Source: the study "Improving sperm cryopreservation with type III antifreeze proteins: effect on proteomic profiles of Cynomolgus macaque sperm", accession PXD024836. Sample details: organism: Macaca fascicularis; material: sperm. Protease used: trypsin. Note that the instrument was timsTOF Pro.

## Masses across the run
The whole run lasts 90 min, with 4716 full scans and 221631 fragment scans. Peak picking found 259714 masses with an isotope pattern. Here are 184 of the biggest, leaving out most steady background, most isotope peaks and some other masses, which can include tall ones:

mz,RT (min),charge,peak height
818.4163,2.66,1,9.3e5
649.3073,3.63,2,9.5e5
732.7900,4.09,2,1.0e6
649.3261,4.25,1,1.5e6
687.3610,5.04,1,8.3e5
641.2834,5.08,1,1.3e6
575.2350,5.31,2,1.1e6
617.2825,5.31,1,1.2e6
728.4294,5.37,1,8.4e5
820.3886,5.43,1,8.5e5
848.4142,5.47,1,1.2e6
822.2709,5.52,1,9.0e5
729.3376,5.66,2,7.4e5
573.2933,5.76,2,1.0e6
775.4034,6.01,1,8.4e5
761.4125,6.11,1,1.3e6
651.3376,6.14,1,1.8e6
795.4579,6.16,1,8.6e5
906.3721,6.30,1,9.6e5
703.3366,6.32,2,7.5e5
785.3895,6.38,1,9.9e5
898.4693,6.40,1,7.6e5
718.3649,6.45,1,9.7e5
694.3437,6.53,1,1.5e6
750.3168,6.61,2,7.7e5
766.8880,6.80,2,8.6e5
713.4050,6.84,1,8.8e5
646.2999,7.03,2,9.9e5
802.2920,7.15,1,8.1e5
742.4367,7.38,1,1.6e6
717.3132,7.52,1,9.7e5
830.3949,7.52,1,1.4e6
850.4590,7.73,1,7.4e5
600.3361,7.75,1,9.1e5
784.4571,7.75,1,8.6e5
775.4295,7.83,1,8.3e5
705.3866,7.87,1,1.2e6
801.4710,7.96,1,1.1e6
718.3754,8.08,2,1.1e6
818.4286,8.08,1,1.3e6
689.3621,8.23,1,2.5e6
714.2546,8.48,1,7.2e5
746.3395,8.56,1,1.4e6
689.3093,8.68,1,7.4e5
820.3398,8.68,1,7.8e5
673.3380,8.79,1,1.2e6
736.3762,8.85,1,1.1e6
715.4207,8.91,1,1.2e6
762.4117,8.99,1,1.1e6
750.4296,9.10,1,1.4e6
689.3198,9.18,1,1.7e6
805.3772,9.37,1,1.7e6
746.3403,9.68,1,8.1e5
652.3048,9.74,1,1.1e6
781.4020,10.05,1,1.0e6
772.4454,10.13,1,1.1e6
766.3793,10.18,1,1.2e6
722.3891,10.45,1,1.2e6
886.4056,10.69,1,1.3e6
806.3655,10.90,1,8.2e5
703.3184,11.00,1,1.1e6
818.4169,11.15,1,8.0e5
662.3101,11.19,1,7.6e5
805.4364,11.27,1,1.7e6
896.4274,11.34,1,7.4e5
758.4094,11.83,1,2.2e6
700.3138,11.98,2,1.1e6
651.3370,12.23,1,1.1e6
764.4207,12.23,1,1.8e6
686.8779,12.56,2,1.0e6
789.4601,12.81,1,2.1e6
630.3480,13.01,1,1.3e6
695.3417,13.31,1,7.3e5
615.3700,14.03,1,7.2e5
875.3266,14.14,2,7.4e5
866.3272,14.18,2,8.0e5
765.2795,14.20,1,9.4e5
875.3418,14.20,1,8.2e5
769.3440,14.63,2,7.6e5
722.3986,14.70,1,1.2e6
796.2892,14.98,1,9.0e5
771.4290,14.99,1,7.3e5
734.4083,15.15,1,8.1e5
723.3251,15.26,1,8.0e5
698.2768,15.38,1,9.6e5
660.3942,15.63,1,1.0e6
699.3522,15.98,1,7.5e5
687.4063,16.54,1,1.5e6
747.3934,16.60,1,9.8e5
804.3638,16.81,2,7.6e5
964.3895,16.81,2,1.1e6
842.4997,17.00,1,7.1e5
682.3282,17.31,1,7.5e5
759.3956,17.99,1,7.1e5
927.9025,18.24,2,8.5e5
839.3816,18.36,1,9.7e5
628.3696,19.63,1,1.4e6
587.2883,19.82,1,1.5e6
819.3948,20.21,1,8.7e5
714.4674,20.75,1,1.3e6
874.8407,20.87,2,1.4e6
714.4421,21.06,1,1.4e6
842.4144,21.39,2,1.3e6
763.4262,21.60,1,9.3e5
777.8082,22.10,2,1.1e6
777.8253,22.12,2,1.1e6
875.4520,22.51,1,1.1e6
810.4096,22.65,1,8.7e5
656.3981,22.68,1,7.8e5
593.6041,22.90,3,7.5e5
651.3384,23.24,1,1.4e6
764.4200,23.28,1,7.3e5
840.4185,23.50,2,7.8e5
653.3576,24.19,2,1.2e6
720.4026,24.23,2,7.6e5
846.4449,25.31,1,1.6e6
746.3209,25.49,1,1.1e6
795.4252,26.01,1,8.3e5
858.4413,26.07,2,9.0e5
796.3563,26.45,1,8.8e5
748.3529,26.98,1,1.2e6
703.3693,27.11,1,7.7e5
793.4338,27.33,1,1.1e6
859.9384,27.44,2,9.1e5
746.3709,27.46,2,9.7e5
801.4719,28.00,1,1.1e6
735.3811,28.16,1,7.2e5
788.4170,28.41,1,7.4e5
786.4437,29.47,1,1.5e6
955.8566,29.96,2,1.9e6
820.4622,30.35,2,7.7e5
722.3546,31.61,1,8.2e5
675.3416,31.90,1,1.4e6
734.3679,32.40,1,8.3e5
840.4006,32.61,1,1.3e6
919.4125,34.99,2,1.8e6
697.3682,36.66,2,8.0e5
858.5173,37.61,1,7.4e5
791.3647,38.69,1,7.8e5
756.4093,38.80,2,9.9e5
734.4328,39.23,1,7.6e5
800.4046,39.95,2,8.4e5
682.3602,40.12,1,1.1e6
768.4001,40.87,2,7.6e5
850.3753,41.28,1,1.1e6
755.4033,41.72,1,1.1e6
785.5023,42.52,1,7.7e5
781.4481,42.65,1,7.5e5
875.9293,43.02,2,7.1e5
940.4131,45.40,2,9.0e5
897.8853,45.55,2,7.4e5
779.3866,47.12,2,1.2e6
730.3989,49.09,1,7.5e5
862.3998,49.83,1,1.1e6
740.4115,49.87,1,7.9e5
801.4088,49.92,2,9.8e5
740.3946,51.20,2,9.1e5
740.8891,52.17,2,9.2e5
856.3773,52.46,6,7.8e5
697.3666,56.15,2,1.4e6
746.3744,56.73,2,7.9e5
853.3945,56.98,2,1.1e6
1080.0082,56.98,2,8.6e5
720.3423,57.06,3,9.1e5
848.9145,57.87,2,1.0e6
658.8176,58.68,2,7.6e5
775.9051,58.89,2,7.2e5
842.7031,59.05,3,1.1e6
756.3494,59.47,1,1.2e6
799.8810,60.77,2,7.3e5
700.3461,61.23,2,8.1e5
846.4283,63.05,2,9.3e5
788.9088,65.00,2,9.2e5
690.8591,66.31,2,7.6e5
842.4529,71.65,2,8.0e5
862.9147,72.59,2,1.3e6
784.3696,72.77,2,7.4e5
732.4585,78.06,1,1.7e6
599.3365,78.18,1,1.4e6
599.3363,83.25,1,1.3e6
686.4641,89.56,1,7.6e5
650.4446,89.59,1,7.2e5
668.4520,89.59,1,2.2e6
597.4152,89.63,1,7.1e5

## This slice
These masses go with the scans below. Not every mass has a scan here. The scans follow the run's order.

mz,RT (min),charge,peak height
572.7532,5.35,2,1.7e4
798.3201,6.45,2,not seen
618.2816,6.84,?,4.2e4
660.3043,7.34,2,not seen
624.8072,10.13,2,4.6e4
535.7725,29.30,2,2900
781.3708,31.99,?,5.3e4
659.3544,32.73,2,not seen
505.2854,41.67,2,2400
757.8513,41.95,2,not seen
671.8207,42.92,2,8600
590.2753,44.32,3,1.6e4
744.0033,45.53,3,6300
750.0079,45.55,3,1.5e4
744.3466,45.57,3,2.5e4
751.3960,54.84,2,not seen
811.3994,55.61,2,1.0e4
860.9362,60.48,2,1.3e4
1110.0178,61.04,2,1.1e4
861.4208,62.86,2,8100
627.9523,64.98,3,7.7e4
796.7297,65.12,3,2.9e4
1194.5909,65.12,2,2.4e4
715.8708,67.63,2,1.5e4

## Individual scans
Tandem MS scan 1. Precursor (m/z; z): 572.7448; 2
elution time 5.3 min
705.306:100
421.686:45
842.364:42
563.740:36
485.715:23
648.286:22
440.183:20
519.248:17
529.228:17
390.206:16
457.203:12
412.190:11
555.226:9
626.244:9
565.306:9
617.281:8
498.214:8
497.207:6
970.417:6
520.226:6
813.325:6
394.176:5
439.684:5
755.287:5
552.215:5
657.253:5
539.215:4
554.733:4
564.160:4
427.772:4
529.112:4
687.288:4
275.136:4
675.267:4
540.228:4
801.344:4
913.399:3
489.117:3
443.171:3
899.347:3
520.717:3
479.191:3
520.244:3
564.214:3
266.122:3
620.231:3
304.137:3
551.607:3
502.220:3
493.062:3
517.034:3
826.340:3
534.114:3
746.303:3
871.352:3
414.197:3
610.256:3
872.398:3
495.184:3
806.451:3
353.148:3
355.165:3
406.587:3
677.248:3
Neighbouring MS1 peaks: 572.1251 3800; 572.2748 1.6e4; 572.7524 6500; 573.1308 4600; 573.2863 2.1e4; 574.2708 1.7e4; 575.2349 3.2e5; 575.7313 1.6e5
Proposed peptides: {"SSGAHGEEGSAR": "99%"}
Annotation: 705.306: y7; 421.686: y8++; 842.364: y8; 563.740: prec-H2O++; 485.715: y10++; 648.286: y6; 440.183: b5; 519.248: y5; 529.228: y11++; 390.206: y4; 457.203: y9++; 412.190: a5; 626.244: b7; 497.207: b6; 970.417: y10; 520.226: y11-H2O++; 755.287: b8; 687.288: y7-H2O; 913.399: y9; 899.347: b10; 520.717: y11-NH3++; 479.191: b6-H2O; 266.122: internal GAH; 502.220: y5-NH3

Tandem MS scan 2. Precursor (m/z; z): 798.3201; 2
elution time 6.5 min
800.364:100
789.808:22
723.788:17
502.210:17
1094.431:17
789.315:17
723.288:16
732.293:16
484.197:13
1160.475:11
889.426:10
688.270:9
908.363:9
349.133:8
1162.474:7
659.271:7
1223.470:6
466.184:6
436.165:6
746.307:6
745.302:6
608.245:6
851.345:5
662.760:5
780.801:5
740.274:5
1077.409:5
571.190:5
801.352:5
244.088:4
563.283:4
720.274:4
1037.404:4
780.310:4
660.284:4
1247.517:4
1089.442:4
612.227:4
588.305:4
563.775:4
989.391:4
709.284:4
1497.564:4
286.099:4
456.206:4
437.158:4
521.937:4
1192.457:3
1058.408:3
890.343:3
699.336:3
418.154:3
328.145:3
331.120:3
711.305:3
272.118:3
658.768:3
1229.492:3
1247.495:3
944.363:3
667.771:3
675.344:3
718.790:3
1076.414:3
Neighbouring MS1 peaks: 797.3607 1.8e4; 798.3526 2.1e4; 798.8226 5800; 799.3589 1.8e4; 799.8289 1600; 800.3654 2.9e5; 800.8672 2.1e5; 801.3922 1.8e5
Proposed peptides: {"VGDTEGEYHTASSEN": "99%"}
Annotation: 789.808: prec-NH3++; 723.788: b14-H2O++ M+1; 502.210: b5; 1094.431: y10; 789.315: prec-H2O++; 723.288: b14-H2O++; 732.293: b14++; 484.197: b5-H2O; 1160.475: b11; 688.270: b7; 908.363: y8; 349.133: y3; 1223.470: y11; 436.165: y4; 745.302: y7; 608.245: y6; 851.345: b8; 662.760: y12++; 740.274: y14-NH3++; 1077.409: y10-NH3; 244.088: y2-H2O; 720.274: y13++; 1037.404: y9; 1247.517: b12; 1089.442: b10; 612.227: y11++; 890.343: y8-H2O; 418.154: y4-H2O; 331.120: y3-H2O; 272.118: b3; 658.768: b13-H2O++; 1229.492: b12-H2O; 667.771: b13++; 1076.414: y10-H2O

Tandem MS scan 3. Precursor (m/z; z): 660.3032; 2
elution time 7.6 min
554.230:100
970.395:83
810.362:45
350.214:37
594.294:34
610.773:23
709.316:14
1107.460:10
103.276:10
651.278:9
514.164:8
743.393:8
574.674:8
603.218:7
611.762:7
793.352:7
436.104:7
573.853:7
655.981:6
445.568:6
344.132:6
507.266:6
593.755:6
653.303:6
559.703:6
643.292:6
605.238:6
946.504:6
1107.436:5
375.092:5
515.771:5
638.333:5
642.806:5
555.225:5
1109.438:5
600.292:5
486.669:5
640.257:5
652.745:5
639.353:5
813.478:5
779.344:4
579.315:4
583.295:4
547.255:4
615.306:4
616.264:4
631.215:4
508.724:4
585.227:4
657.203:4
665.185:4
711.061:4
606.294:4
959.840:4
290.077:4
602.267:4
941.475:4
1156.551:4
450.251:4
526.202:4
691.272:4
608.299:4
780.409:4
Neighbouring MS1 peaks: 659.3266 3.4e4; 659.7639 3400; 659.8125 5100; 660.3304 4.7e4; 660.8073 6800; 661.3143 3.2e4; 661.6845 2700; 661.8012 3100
Proposed peptides: {"VLHC[+57.0215]TDSGFGAR": "99%"}
Annotation: 554.230: y10++; 970.395: y9; 810.362: y8; 350.214: b3; 594.294: y6; 610.773: y11++; 709.316: y7; 1107.460: y10; 514.164: internal HC[+57.0215]TD; 793.352: y8-NH3; 507.266: y5; 602.267: y11-NH3++; 450.251: y4

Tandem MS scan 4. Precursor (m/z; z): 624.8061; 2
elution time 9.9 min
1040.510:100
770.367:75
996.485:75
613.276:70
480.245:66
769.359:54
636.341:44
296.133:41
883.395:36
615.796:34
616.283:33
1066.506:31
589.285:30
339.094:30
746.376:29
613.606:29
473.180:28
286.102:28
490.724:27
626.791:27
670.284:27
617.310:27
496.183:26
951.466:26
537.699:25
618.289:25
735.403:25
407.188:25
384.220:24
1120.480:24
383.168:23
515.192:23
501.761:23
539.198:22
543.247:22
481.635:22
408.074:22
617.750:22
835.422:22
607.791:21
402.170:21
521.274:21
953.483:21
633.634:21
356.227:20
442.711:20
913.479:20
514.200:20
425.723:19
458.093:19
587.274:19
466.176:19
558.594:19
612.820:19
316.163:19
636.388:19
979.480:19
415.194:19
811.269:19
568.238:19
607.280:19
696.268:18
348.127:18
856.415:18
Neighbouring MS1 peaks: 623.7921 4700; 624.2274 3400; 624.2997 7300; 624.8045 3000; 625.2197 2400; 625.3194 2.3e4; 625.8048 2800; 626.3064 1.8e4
Proposed peptides: {"AHSSMVGVNLPH": "99%"}
Annotation: 1040.510: y10; 996.485: b10; 613.276: b6; 480.245: y4; 769.359: b8; 636.341: y6; 296.133: b3; 883.395: b9; 615.796: prec-H2O++; 616.283: prec-NH3++; 589.285: y11++; 670.284: b7; 496.183: b5-H2O; 735.403: y7; 384.220: internal GVNL; 383.168: b4; 953.483: y9; 514.200: b5; 979.480: b10-NH3

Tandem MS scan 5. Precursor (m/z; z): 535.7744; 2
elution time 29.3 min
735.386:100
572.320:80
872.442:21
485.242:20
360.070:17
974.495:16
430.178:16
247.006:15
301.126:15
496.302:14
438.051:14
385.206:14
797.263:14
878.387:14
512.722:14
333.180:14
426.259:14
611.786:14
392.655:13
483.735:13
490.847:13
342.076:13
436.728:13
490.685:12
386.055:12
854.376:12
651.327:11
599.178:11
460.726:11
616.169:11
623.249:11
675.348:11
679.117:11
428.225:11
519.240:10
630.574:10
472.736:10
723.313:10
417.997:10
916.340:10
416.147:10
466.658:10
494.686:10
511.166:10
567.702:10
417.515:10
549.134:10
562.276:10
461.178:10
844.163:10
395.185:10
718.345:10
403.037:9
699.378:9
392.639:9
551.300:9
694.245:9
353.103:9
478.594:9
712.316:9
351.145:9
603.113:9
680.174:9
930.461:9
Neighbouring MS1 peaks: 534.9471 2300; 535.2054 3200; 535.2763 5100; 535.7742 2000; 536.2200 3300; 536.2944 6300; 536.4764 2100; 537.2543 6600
Proposed peptides: {"PTHYFIHR": "25%", "other": "75%"}
Annotation: 735.386: y5; 572.320: y4; 872.442: y6; 436.728: y6++; 428.225: y6-NH3++

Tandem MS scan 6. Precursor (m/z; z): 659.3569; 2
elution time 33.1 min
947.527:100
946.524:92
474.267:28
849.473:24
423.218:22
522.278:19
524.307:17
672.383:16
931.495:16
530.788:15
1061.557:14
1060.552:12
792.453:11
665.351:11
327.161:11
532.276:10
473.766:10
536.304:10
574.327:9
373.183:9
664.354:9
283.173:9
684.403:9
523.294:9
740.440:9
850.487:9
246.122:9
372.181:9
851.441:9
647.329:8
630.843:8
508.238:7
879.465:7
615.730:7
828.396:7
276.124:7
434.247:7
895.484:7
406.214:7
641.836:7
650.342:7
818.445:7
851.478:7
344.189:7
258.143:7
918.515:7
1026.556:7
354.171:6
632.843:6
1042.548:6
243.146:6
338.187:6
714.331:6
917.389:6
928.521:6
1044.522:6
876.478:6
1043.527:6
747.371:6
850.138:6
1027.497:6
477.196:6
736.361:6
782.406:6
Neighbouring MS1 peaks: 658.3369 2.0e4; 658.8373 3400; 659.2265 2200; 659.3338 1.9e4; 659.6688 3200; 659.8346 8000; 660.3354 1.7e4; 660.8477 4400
Proposed peptides: {"GSLNPGKQLFEK": "99%"}
Annotation: 947.527: y8 M+1; 946.524: y8; 849.473: y7; 423.218: y3; 522.278: y9-NH3++; 530.788: y9++; 1061.557: y9 M+1; 1060.552: y9; 792.453: y6; 473.766: y8++; 536.304: y4; 664.354: y5; 283.173: internal PGK; 372.181: b4; 647.329: y5-NH3; 630.843: y11++; 508.238: b6-H2O; 895.484: b9; 650.342: prec-H2O++; 344.189: a4; 258.143: b3; 354.171: b4-H2O; 1042.548: b10; 928.521: y8-H2O; 1044.522: y9-NH3 M+1; 1043.527: y9-NH3; 782.406: b8

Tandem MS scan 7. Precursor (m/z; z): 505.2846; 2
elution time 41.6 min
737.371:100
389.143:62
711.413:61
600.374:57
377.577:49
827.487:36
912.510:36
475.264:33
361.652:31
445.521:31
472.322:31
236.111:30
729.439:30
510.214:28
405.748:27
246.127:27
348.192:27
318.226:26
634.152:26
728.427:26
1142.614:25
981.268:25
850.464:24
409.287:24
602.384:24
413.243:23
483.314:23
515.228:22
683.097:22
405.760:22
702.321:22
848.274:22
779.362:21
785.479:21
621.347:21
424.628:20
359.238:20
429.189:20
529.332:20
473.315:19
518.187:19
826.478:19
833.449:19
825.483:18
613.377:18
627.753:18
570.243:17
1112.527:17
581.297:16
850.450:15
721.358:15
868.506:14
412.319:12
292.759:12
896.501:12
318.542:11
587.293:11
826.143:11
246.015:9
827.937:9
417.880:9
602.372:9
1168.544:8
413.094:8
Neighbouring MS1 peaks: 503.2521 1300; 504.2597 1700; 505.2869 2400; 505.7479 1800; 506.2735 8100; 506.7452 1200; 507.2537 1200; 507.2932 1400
Proposed peptides: {"PSPQQLLAR": "99%"}
Annotation: 711.413: y6-NH3; 600.374: y5; 912.510: y8; 472.322: y4; 728.427: y6; 413.243: y7++; 359.238: y3; 825.483: y7

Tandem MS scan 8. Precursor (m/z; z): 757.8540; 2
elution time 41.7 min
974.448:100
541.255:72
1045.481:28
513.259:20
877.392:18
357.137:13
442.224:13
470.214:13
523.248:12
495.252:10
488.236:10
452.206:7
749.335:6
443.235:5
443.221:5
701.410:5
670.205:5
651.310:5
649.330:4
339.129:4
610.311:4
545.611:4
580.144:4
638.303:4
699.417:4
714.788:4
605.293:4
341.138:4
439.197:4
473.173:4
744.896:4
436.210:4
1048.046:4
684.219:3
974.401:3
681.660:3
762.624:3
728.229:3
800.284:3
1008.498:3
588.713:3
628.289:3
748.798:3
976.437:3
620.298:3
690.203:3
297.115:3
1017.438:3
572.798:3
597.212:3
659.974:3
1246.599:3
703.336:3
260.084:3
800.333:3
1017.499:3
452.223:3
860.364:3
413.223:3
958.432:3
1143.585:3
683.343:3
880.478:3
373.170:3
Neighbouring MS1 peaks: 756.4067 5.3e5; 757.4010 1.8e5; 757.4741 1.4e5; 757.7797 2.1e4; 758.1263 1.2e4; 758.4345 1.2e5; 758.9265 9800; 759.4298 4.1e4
Proposed peptides: {"PGDSLAPPEVDFDR": "90%"}
Annotation: 974.448: y8; 541.255: b6; 1045.481: y9; 513.259: a6; 877.392: y7; 357.137: b4; 442.224: a5; 470.214: b5; 523.248: y9++; 452.206: b5-H2O; 749.335: prec-NH3++; 651.310: y5; 339.129: b4-H2O; 610.311: a7; 638.303: b7; 439.197: y7++; 620.298: b7-H2O; 260.084: internal GDS; 860.364: y7-NH3; 373.170: internal GDSL

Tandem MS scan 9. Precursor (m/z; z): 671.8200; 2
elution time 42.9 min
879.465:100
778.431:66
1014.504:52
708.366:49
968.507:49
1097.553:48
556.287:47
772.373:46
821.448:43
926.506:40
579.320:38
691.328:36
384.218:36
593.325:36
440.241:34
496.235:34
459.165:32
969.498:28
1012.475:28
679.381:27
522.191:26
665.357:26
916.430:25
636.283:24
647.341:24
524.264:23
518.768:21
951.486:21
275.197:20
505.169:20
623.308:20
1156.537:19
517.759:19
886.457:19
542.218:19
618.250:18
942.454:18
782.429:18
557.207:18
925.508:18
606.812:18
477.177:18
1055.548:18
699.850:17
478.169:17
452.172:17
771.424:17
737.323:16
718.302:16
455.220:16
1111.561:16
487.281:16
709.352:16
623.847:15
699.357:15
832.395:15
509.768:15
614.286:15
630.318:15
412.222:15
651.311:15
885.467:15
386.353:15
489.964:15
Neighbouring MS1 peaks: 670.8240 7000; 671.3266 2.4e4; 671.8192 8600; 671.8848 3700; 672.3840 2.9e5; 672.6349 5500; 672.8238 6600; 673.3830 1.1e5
Proposed peptides: {"MNEFLENFKK[+43.0058]": "70%", "MNEFLENFK[+43.0058]K": "20%"}
The fragments leave the site open.
Annotation for the first candidate: 708.366: y5; 968.507: y7; 1097.553: y8; 821.448: y6; 579.320: y4; 691.328: y5-NH3; 522.191: b4; 951.486: y7-NH3; 505.169: b4-NH3; 618.250: b5-NH3

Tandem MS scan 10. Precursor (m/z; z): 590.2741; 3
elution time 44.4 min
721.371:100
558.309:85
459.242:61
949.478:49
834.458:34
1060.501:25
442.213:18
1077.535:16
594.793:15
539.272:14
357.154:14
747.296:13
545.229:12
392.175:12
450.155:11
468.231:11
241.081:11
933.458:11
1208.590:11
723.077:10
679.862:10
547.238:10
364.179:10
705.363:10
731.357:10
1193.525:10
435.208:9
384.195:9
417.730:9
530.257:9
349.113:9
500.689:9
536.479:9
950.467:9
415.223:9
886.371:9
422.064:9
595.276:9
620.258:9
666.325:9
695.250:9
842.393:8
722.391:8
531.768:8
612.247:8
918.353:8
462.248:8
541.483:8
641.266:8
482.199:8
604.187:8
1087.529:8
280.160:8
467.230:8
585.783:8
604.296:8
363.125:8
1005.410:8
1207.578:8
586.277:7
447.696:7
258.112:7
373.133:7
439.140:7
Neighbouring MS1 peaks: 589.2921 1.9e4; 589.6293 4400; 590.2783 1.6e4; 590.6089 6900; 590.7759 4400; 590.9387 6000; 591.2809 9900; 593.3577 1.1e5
Proposed peptides: {"STC[+57.0215]TLEQDLYVFHR": "99%"}
Annotation: 721.371: y5; 558.309: y4; 459.242: y3; 949.478: y7; 834.458: y6; 1060.501: y8-NH3; 442.213: y3-NH3; 1077.535: y8; 594.793: y9-H2O++; 539.272: y8++; 545.229: b5-H2O; 392.175: internal DLY; 417.730: y6++; 349.113: b3; 595.276: y9-NH3++; 373.133: internal EQD

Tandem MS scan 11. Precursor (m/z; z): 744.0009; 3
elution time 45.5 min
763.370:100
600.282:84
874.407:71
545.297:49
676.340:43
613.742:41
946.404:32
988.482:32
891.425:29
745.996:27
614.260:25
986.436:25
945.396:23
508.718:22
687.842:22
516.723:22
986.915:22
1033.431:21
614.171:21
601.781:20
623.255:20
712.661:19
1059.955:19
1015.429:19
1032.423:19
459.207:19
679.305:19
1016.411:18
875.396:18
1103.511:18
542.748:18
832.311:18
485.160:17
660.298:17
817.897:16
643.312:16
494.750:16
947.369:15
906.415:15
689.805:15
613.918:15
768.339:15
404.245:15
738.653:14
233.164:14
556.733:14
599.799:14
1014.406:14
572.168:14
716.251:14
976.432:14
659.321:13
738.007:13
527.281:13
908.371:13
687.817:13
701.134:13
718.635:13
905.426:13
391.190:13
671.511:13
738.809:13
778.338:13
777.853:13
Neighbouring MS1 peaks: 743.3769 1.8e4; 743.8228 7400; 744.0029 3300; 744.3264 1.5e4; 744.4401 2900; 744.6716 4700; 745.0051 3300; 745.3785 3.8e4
Proposed peptides: {"IFC[+57.0215]C[+57.0215]HGGLSPD[-18.0106]LQSMEQIR": "35%", "other": "65%"}
Annotation: 763.370: y6; 874.407: y7-NH3; 545.297: y4; 676.340: y5; 613.742: b11++; 891.425: y7; 945.396: b8; 516.723: b9++; 1033.431: b9 M+1; 1032.423: b9; 542.748: y9-NH3++; 832.311: b7; 643.312: y11++; 233.164: a2; 599.799: y10++; 1014.406: b9-H2O; 976.432: y17-H2O++; 659.321: y5-NH3; 738.007: prec-H2O+++; 527.281: y4-H2O; 905.426: y16++; 777.853: b14++

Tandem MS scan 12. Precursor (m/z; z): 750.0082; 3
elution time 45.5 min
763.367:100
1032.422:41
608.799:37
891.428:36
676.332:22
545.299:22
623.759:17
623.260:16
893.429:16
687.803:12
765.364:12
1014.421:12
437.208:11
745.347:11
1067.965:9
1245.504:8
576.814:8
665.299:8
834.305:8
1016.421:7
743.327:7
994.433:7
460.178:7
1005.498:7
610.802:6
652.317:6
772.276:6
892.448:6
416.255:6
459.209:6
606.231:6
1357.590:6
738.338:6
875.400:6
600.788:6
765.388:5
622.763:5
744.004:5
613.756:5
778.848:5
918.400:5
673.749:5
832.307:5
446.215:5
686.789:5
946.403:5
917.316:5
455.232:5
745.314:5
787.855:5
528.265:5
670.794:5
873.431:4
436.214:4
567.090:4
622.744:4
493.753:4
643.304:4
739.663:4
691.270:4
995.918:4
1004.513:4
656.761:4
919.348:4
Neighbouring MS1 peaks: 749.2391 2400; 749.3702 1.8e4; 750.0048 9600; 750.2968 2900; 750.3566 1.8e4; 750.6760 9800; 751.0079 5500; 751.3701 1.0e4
Proposed peptides: {"IFC[+57.0215]C[+57.0215]HGGLSPDLQSMEQIR": "99%"}
Annotation: 763.367: y6; 1032.422: b9; 608.799: y10++; 891.428: y7; 676.332: y5; 545.299: y4; 1014.421: b9-H2O; 437.208: y7-H2O++; 745.347: y6-H2O; 1067.965: y18++; 743.327: b13++; 994.433: y17++; 652.317: y11++; 416.255: y3; 1357.590: b12; 622.763: b11++; 744.004: prec-H2O+++; 613.756: b11-H2O++; 832.307: b7; 446.215: y7++; 528.265: y4-NH3; 873.431: y7-H2O; 493.753: y8-H2O++; 643.304: y11-H2O++; 1004.513: y8

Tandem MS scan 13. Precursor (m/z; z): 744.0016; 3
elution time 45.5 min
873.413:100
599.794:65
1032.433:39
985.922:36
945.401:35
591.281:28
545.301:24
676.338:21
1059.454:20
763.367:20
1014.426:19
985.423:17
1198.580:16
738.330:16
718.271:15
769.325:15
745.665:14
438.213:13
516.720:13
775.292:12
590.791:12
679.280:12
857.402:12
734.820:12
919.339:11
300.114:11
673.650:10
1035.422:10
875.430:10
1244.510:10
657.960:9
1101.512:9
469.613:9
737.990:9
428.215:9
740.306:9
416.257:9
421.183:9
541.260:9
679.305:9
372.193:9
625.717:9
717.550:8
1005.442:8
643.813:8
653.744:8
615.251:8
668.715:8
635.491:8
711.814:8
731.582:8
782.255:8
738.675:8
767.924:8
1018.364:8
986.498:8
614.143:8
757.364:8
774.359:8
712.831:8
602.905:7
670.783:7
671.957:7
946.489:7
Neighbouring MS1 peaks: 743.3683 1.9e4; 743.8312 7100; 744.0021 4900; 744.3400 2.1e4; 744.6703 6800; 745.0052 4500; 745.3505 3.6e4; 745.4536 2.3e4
Proposed peptides: {"IFC[+57.0215]C[+57.0215]HGGLSPDLQS[-18.0106]MEQIR": "35%", "other": "65%"}
Annotation: 873.413: y7; 599.794: y10++; 1032.433: b9; 985.922: y17++ M+1; 945.401: b8; 591.281: y10-NH3++; 545.301: y4; 676.338: y5; 1014.426: b9-H2O; 985.423: y17++; 1198.580: y10; 738.330: prec-NH3+++; 718.271: b5; 769.325: b14-NH3++; 516.720: b9++; 775.292: b6; 590.791: y10-H2O++; 734.820: b13-NH3++; 300.114: internal SPD; 1244.510: b11; 1101.512: y9; 737.990: prec-H2O+++; 428.215: y7-H2O++; 416.257: y3; 421.183: b3; 679.305: b12++; 986.498: y8

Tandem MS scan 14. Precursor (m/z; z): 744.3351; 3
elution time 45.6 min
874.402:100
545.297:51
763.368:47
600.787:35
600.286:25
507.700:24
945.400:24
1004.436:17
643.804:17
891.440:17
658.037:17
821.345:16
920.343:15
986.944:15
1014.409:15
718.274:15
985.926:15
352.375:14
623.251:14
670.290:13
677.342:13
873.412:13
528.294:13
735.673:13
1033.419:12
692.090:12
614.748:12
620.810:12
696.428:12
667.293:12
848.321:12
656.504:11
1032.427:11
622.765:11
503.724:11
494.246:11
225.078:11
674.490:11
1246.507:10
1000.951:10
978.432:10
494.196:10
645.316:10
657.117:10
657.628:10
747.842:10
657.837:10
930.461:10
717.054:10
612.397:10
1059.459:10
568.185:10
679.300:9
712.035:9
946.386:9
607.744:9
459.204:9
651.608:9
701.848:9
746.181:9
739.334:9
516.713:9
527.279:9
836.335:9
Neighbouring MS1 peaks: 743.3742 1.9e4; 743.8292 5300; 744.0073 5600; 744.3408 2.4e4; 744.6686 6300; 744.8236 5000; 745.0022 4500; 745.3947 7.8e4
Compared with scan 12, this peptide measures about 17.02 Da lighter. The peaks in common include that scan's b9, b11++, y4 and y6. Shifted by that mass, divided by the ion's charge: scan 12's y7 to 874.402, y10++ to 600.286, y11++ to 643.804, y17++ to 985.926, y18++ to 1059.459.
Proposed peptides: {"IFC[+57.0215]C[+57.0215]HGGLSPDLQ[-17.0265]SMEQIR": "70%", "other": "30%"}
Annotation: 874.402: y7; 545.297: y4; 763.368: y6; 600.787: y10++ M+1; 600.286: y10++; 945.400: b8; 1004.436: a9; 643.804: y11++; 1014.409: b9-H2O; 718.274: b5; 985.926: y17++; 670.290: b12-H2O++; 1032.427: b9; 622.765: b11++; 494.246: y8++; 1059.459: y18++; 679.300: b12++; 516.713: b9++

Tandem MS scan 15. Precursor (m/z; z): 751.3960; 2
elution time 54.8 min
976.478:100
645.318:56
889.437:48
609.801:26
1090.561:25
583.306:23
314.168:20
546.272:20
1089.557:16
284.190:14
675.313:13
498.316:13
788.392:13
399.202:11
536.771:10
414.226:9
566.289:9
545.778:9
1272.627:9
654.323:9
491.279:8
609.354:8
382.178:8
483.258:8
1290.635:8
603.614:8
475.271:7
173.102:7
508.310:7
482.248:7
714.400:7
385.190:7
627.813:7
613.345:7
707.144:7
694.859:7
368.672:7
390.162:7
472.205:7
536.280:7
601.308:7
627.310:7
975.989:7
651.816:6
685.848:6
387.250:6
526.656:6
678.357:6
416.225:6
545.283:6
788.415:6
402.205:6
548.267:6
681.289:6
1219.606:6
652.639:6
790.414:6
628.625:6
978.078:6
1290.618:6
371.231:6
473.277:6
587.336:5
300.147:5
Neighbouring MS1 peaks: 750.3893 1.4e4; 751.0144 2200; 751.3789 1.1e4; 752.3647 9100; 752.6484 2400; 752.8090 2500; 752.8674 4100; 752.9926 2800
Proposed peptides: {"LVAELSTIEFSHR": "99%"}
Annotation: 976.478: y8; 645.318: y11++; 889.437: y7; 609.801: y10++; 314.168: internal AEL; 546.272: y4; 1089.557: y9; 284.190: b3; 675.313: y5; 399.202: y3; 536.771: y9-NH3++; 1272.627: y11-NH3; 382.178: y3-NH3; 508.310: b5-H2O; 714.400: b7; 613.345: b6; 694.859: y12++; 536.280: y9-H2O++; 685.848: y12-H2O++; 545.283: y9++; 788.415: y6

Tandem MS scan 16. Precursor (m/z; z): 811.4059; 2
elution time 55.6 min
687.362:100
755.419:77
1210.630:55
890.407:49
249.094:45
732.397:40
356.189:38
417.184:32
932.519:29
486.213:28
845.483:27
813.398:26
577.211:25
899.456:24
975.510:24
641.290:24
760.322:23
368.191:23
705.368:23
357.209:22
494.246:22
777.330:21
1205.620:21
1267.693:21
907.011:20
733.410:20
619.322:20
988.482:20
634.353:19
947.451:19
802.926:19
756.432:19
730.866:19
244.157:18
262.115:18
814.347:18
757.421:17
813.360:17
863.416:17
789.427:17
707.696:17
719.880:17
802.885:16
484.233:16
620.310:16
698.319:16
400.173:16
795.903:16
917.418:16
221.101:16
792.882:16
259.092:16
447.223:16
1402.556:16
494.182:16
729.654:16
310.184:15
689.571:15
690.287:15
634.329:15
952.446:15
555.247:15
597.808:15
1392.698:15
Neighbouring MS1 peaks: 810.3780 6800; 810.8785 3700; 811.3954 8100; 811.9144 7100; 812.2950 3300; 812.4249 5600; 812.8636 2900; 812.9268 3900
Proposed peptides: {"[-17.0265]-QHPAC[+57.0215]LSLITEELK": "99%"}
Annotation: 687.362: y12++; 890.407: b8; 249.094: b2; 732.397: y6; 417.184: b4; 932.519: y8; 845.483: y7; 577.211: b5; 777.330: b7; 1205.620: y10; 619.322: y5; 802.885: prec-NH3++; 221.101: a2; 690.287: b6

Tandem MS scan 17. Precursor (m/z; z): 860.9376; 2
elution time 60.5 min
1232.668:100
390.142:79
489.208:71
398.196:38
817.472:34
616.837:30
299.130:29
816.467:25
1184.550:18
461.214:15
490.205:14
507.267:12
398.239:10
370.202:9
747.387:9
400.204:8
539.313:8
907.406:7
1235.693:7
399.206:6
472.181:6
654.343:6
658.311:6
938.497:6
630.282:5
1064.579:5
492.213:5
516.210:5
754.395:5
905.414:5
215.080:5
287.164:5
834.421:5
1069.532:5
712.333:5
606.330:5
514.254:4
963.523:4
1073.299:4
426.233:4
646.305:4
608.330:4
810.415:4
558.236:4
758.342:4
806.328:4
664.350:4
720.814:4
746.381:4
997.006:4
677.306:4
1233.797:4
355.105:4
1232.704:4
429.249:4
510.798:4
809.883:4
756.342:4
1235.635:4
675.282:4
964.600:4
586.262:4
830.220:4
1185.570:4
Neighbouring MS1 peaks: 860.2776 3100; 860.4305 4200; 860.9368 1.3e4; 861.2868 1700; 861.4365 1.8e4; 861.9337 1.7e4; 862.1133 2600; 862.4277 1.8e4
Proposed peptides: {"TQC[+57.0215]VPATFPLVFNAR": "99%"}
Annotation: 1232.668: y11; 390.142: b3; 489.208: b4; 616.837: y11++; 816.467: y7; 461.214: a4; 507.267: y4; 472.181: b4-NH3; 1064.579: y9; 905.414: b8; 606.330: y5; 608.330: y11-NH3++; 810.415: y14++; 758.342: b7; 746.381: y13++; 586.262: b5

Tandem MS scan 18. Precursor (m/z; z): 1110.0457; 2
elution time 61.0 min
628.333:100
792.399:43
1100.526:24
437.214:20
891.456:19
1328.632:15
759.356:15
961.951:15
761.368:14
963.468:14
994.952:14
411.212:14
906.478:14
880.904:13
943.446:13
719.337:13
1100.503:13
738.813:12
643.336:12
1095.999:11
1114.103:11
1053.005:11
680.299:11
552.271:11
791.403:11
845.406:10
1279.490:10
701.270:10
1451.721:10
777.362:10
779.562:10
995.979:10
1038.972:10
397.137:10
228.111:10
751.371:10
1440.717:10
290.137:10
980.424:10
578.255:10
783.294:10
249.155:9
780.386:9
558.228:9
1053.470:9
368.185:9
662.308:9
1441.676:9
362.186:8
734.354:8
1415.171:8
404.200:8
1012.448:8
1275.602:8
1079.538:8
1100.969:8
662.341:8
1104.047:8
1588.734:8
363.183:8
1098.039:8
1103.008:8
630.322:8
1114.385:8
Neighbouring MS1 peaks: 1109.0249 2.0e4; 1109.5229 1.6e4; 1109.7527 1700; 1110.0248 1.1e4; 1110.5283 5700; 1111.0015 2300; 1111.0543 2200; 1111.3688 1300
Proposed peptides: {"DSFDIIKRYMDGM[+15.9949]TVGVVR with an M+1 precursor": "20%", "DSFDIIKRYM[+15.9949]DGMTVGVVR with an M+1 precursor": "10%", "IPGLPGAPGMRGPEGAMGLPGMR": "5%", "other": "65%"}
Annotation for the first candidate: 578.255: b5; 1441.676: b12; 1588.734: b13

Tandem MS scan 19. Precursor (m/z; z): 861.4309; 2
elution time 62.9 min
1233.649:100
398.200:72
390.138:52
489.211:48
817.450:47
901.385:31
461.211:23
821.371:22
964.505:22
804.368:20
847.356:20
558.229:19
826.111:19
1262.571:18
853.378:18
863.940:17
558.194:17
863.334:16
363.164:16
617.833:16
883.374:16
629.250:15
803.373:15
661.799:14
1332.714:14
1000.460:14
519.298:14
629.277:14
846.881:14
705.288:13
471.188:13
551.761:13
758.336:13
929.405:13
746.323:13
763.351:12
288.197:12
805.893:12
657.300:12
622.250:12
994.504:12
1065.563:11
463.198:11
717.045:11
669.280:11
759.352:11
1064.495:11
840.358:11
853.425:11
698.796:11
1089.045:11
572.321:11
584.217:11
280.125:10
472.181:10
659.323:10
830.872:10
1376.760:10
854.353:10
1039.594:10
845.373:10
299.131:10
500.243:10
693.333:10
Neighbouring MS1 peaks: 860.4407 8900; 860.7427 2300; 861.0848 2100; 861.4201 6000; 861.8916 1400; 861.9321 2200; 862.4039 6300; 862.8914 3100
Compared with scan 17, the neutral mass is about 0.99 Da heavier. Recurring here: scan 17's b3, b4 and b7. Moved by the same mass: that scan's y7 to 817.450, y9 to 1065.563, y11 to 1233.649.
Proposed peptides: {"TQC[+57.0215]VPATFPLVFN[+0.9840]AR": "60%", "other": "40%"}
Annotation: 1233.649: y11; 390.138: b3; 489.211: b4; 817.450: y7; 461.211: a4; 964.505: y8; 1332.714: y12; 471.188: b4-H2O; 758.336: b7; 657.300: b6; 1065.563: y9; 472.181: b4-NH3

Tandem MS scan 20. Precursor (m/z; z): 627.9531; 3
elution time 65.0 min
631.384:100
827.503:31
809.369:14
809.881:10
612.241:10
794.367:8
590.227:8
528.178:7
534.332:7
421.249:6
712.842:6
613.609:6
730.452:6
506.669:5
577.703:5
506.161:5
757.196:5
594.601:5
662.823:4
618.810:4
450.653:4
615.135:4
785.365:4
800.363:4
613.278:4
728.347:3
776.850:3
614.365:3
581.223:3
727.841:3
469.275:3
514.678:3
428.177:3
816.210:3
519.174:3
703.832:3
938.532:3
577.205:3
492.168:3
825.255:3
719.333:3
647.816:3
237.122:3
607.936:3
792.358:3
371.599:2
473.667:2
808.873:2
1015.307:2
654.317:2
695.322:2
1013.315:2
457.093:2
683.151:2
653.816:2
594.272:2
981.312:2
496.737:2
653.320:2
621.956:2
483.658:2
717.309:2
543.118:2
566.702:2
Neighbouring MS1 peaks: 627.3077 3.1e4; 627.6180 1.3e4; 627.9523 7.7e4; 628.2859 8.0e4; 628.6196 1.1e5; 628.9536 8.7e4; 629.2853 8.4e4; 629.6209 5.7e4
Proposed peptides: unidentified

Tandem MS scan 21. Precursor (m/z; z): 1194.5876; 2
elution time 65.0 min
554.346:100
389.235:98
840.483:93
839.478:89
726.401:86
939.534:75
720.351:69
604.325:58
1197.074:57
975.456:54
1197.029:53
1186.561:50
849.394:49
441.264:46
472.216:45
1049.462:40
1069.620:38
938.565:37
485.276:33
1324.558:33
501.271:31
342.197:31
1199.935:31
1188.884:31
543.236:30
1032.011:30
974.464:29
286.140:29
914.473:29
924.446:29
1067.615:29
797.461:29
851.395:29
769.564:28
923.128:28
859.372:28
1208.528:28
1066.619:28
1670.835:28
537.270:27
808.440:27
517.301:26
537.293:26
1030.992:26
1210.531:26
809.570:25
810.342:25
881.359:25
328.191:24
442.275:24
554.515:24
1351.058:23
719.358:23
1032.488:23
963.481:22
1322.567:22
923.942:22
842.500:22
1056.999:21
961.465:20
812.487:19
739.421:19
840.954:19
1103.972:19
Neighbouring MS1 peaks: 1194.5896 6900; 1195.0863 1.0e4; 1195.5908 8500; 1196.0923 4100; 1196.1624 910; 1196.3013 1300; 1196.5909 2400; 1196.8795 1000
Proposed peptides: {"VVELLGDIVQNC[+57.0215]SLEDSQIEK": "99%"}
Annotation: 554.346: b5; 389.235: y3; 840.483: b8 M+1; 839.478: b8; 726.401: b7; 604.325: y5; 441.264: b4; 938.565: b9; 342.197: internal VEL; 974.464: y17++; 1067.615: b10 M+1; 1208.528: y10; 1066.619: b10; 517.301: y4; 1030.992: y18++; 328.191: b3; 719.358: y6; 1322.567: y11; 961.465: y8

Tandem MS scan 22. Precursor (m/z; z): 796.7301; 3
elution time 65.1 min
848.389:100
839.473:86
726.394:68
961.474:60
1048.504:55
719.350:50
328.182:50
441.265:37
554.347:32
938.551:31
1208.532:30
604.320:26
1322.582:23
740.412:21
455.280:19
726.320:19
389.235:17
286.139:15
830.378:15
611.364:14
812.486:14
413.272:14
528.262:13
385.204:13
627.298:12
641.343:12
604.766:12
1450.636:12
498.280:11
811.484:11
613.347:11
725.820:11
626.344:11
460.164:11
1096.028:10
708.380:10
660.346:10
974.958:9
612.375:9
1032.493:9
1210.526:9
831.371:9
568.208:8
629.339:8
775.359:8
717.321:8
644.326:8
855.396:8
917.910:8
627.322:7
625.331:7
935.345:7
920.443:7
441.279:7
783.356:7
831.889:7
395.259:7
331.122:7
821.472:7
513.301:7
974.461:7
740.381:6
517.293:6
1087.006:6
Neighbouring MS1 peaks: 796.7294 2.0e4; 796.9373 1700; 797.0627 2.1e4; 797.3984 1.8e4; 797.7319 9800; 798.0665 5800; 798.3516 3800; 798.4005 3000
The same neutral mass as scan 21, in a different charge state and at about the same time. Recurring here: scan 21's y3, y4, y5, y6, y8, y10, y11 and y17++.
Proposed peptides: {"VVELLGDIVQNC[+57.0215]SLEDSQIEK": "99%"}
Annotation: 848.389: y7; 839.473: b8; 726.394: b7; 961.474: y8; 1048.504: y9; 719.350: y6; 328.182: b3; 441.265: b4; 554.347: b5; 938.551: b9; 1208.532: y10; 604.320: y5; 1322.582: y11; 455.280: internal VELL; 726.320: y12++ M+1; 389.235: y3; 286.139: internal LGD; 830.378: y7-H2O; 611.364: b6; 413.272: a4; 385.204: internal GDIV; 604.766: y10++; 1450.636: y12; 811.484: a8; 725.820: y12++; 460.164: internal EDSQ; 708.380: b7-H2O; 974.958: y17++ M+1; 831.371: y7-NH3; 775.359: y13++; 917.910: y16++; 831.889: y14++; 331.122: internal DSQ; 821.472: b8-H2O; 974.461: y17++; 517.293: y4; 1087.006: y19-NH3++

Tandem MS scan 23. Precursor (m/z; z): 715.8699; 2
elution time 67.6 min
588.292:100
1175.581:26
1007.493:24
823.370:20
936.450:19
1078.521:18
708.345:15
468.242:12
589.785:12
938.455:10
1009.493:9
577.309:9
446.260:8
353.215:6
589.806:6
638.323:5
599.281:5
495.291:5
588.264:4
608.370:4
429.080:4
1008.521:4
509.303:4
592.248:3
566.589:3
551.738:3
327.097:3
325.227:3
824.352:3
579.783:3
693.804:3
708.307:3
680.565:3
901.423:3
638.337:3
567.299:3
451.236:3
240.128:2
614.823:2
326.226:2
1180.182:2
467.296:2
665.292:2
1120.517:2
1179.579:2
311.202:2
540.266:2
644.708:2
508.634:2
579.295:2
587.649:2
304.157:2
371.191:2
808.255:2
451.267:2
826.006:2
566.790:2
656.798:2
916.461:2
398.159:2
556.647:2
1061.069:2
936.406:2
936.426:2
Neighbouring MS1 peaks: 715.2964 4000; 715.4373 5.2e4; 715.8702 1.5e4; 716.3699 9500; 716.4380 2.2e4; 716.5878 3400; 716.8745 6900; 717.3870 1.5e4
Proposed peptides: {"VGVPAALDMMLTGR": "99%"}
Annotation: 588.292: y11++; 1175.581: y11; 1007.493: y9; 823.370: y7; 936.450: y8; 1078.521: y10; 708.345: y6; 468.242: internal PAALD; 577.309: y5; 446.260: y4; 353.215: b4; 599.281: internal PAALDM; 495.291: b6; 608.370: b7; 579.783: y11-NH3++; 467.296: a6; 579.295: y11-H2O++; 371.191: internal AALD

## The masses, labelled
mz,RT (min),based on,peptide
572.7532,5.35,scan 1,SSGAHGEEGSAR
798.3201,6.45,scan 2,VGDTEGEYHTASSEN
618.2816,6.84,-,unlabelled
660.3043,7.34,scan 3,VLHC[+57.0215]TDSGFGAR
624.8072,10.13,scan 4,AHSSMVGVNLPH
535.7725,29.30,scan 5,PTHYFIHR (only a guess)
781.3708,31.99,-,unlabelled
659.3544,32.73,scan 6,GSLNPGKQLFEK
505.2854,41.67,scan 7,PSPQQLLAR
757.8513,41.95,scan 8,PGDSLAPPEVDFDR
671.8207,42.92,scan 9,MNEFLENFKK[+43.0058] (site uncertain)
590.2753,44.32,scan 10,STC[+57.0215]TLEQDLYVFHR
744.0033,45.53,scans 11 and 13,IFC[+57.0215]C[+57.0215]HGGLSPD[-18.0106]LQSMEQIR (only a guess)
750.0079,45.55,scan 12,IFC[+57.0215]C[+57.0215]HGGLSPDLQSMEQIR
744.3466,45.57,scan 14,IFC[+57.0215]C[+57.0215]HGGLSPDLQ[-17.0265]SMEQIR (uncertain)
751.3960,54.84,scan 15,LVAELSTIEFSHR
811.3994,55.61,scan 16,[-17.0265]-QHPAC[+57.0215]LSLITEELK
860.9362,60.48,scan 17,TQC[+57.0215]VPATFPLVFNAR
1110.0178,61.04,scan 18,DSFDIIKRYMDGM[+15.9949]TVGVVR with an M+1 precursor (only a guess)
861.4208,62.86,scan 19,TQC[+57.0215]VPATFPLVFN[+0.9840]AR (uncertain)
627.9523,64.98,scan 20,unlabelled
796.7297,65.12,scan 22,VVELLGDIVQNC[+57.0215]SLEDSQIEK
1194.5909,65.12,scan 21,VVELLGDIVQNC[+57.0215]SLEDSQIEK
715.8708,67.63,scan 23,VGVPAALDMMLTGR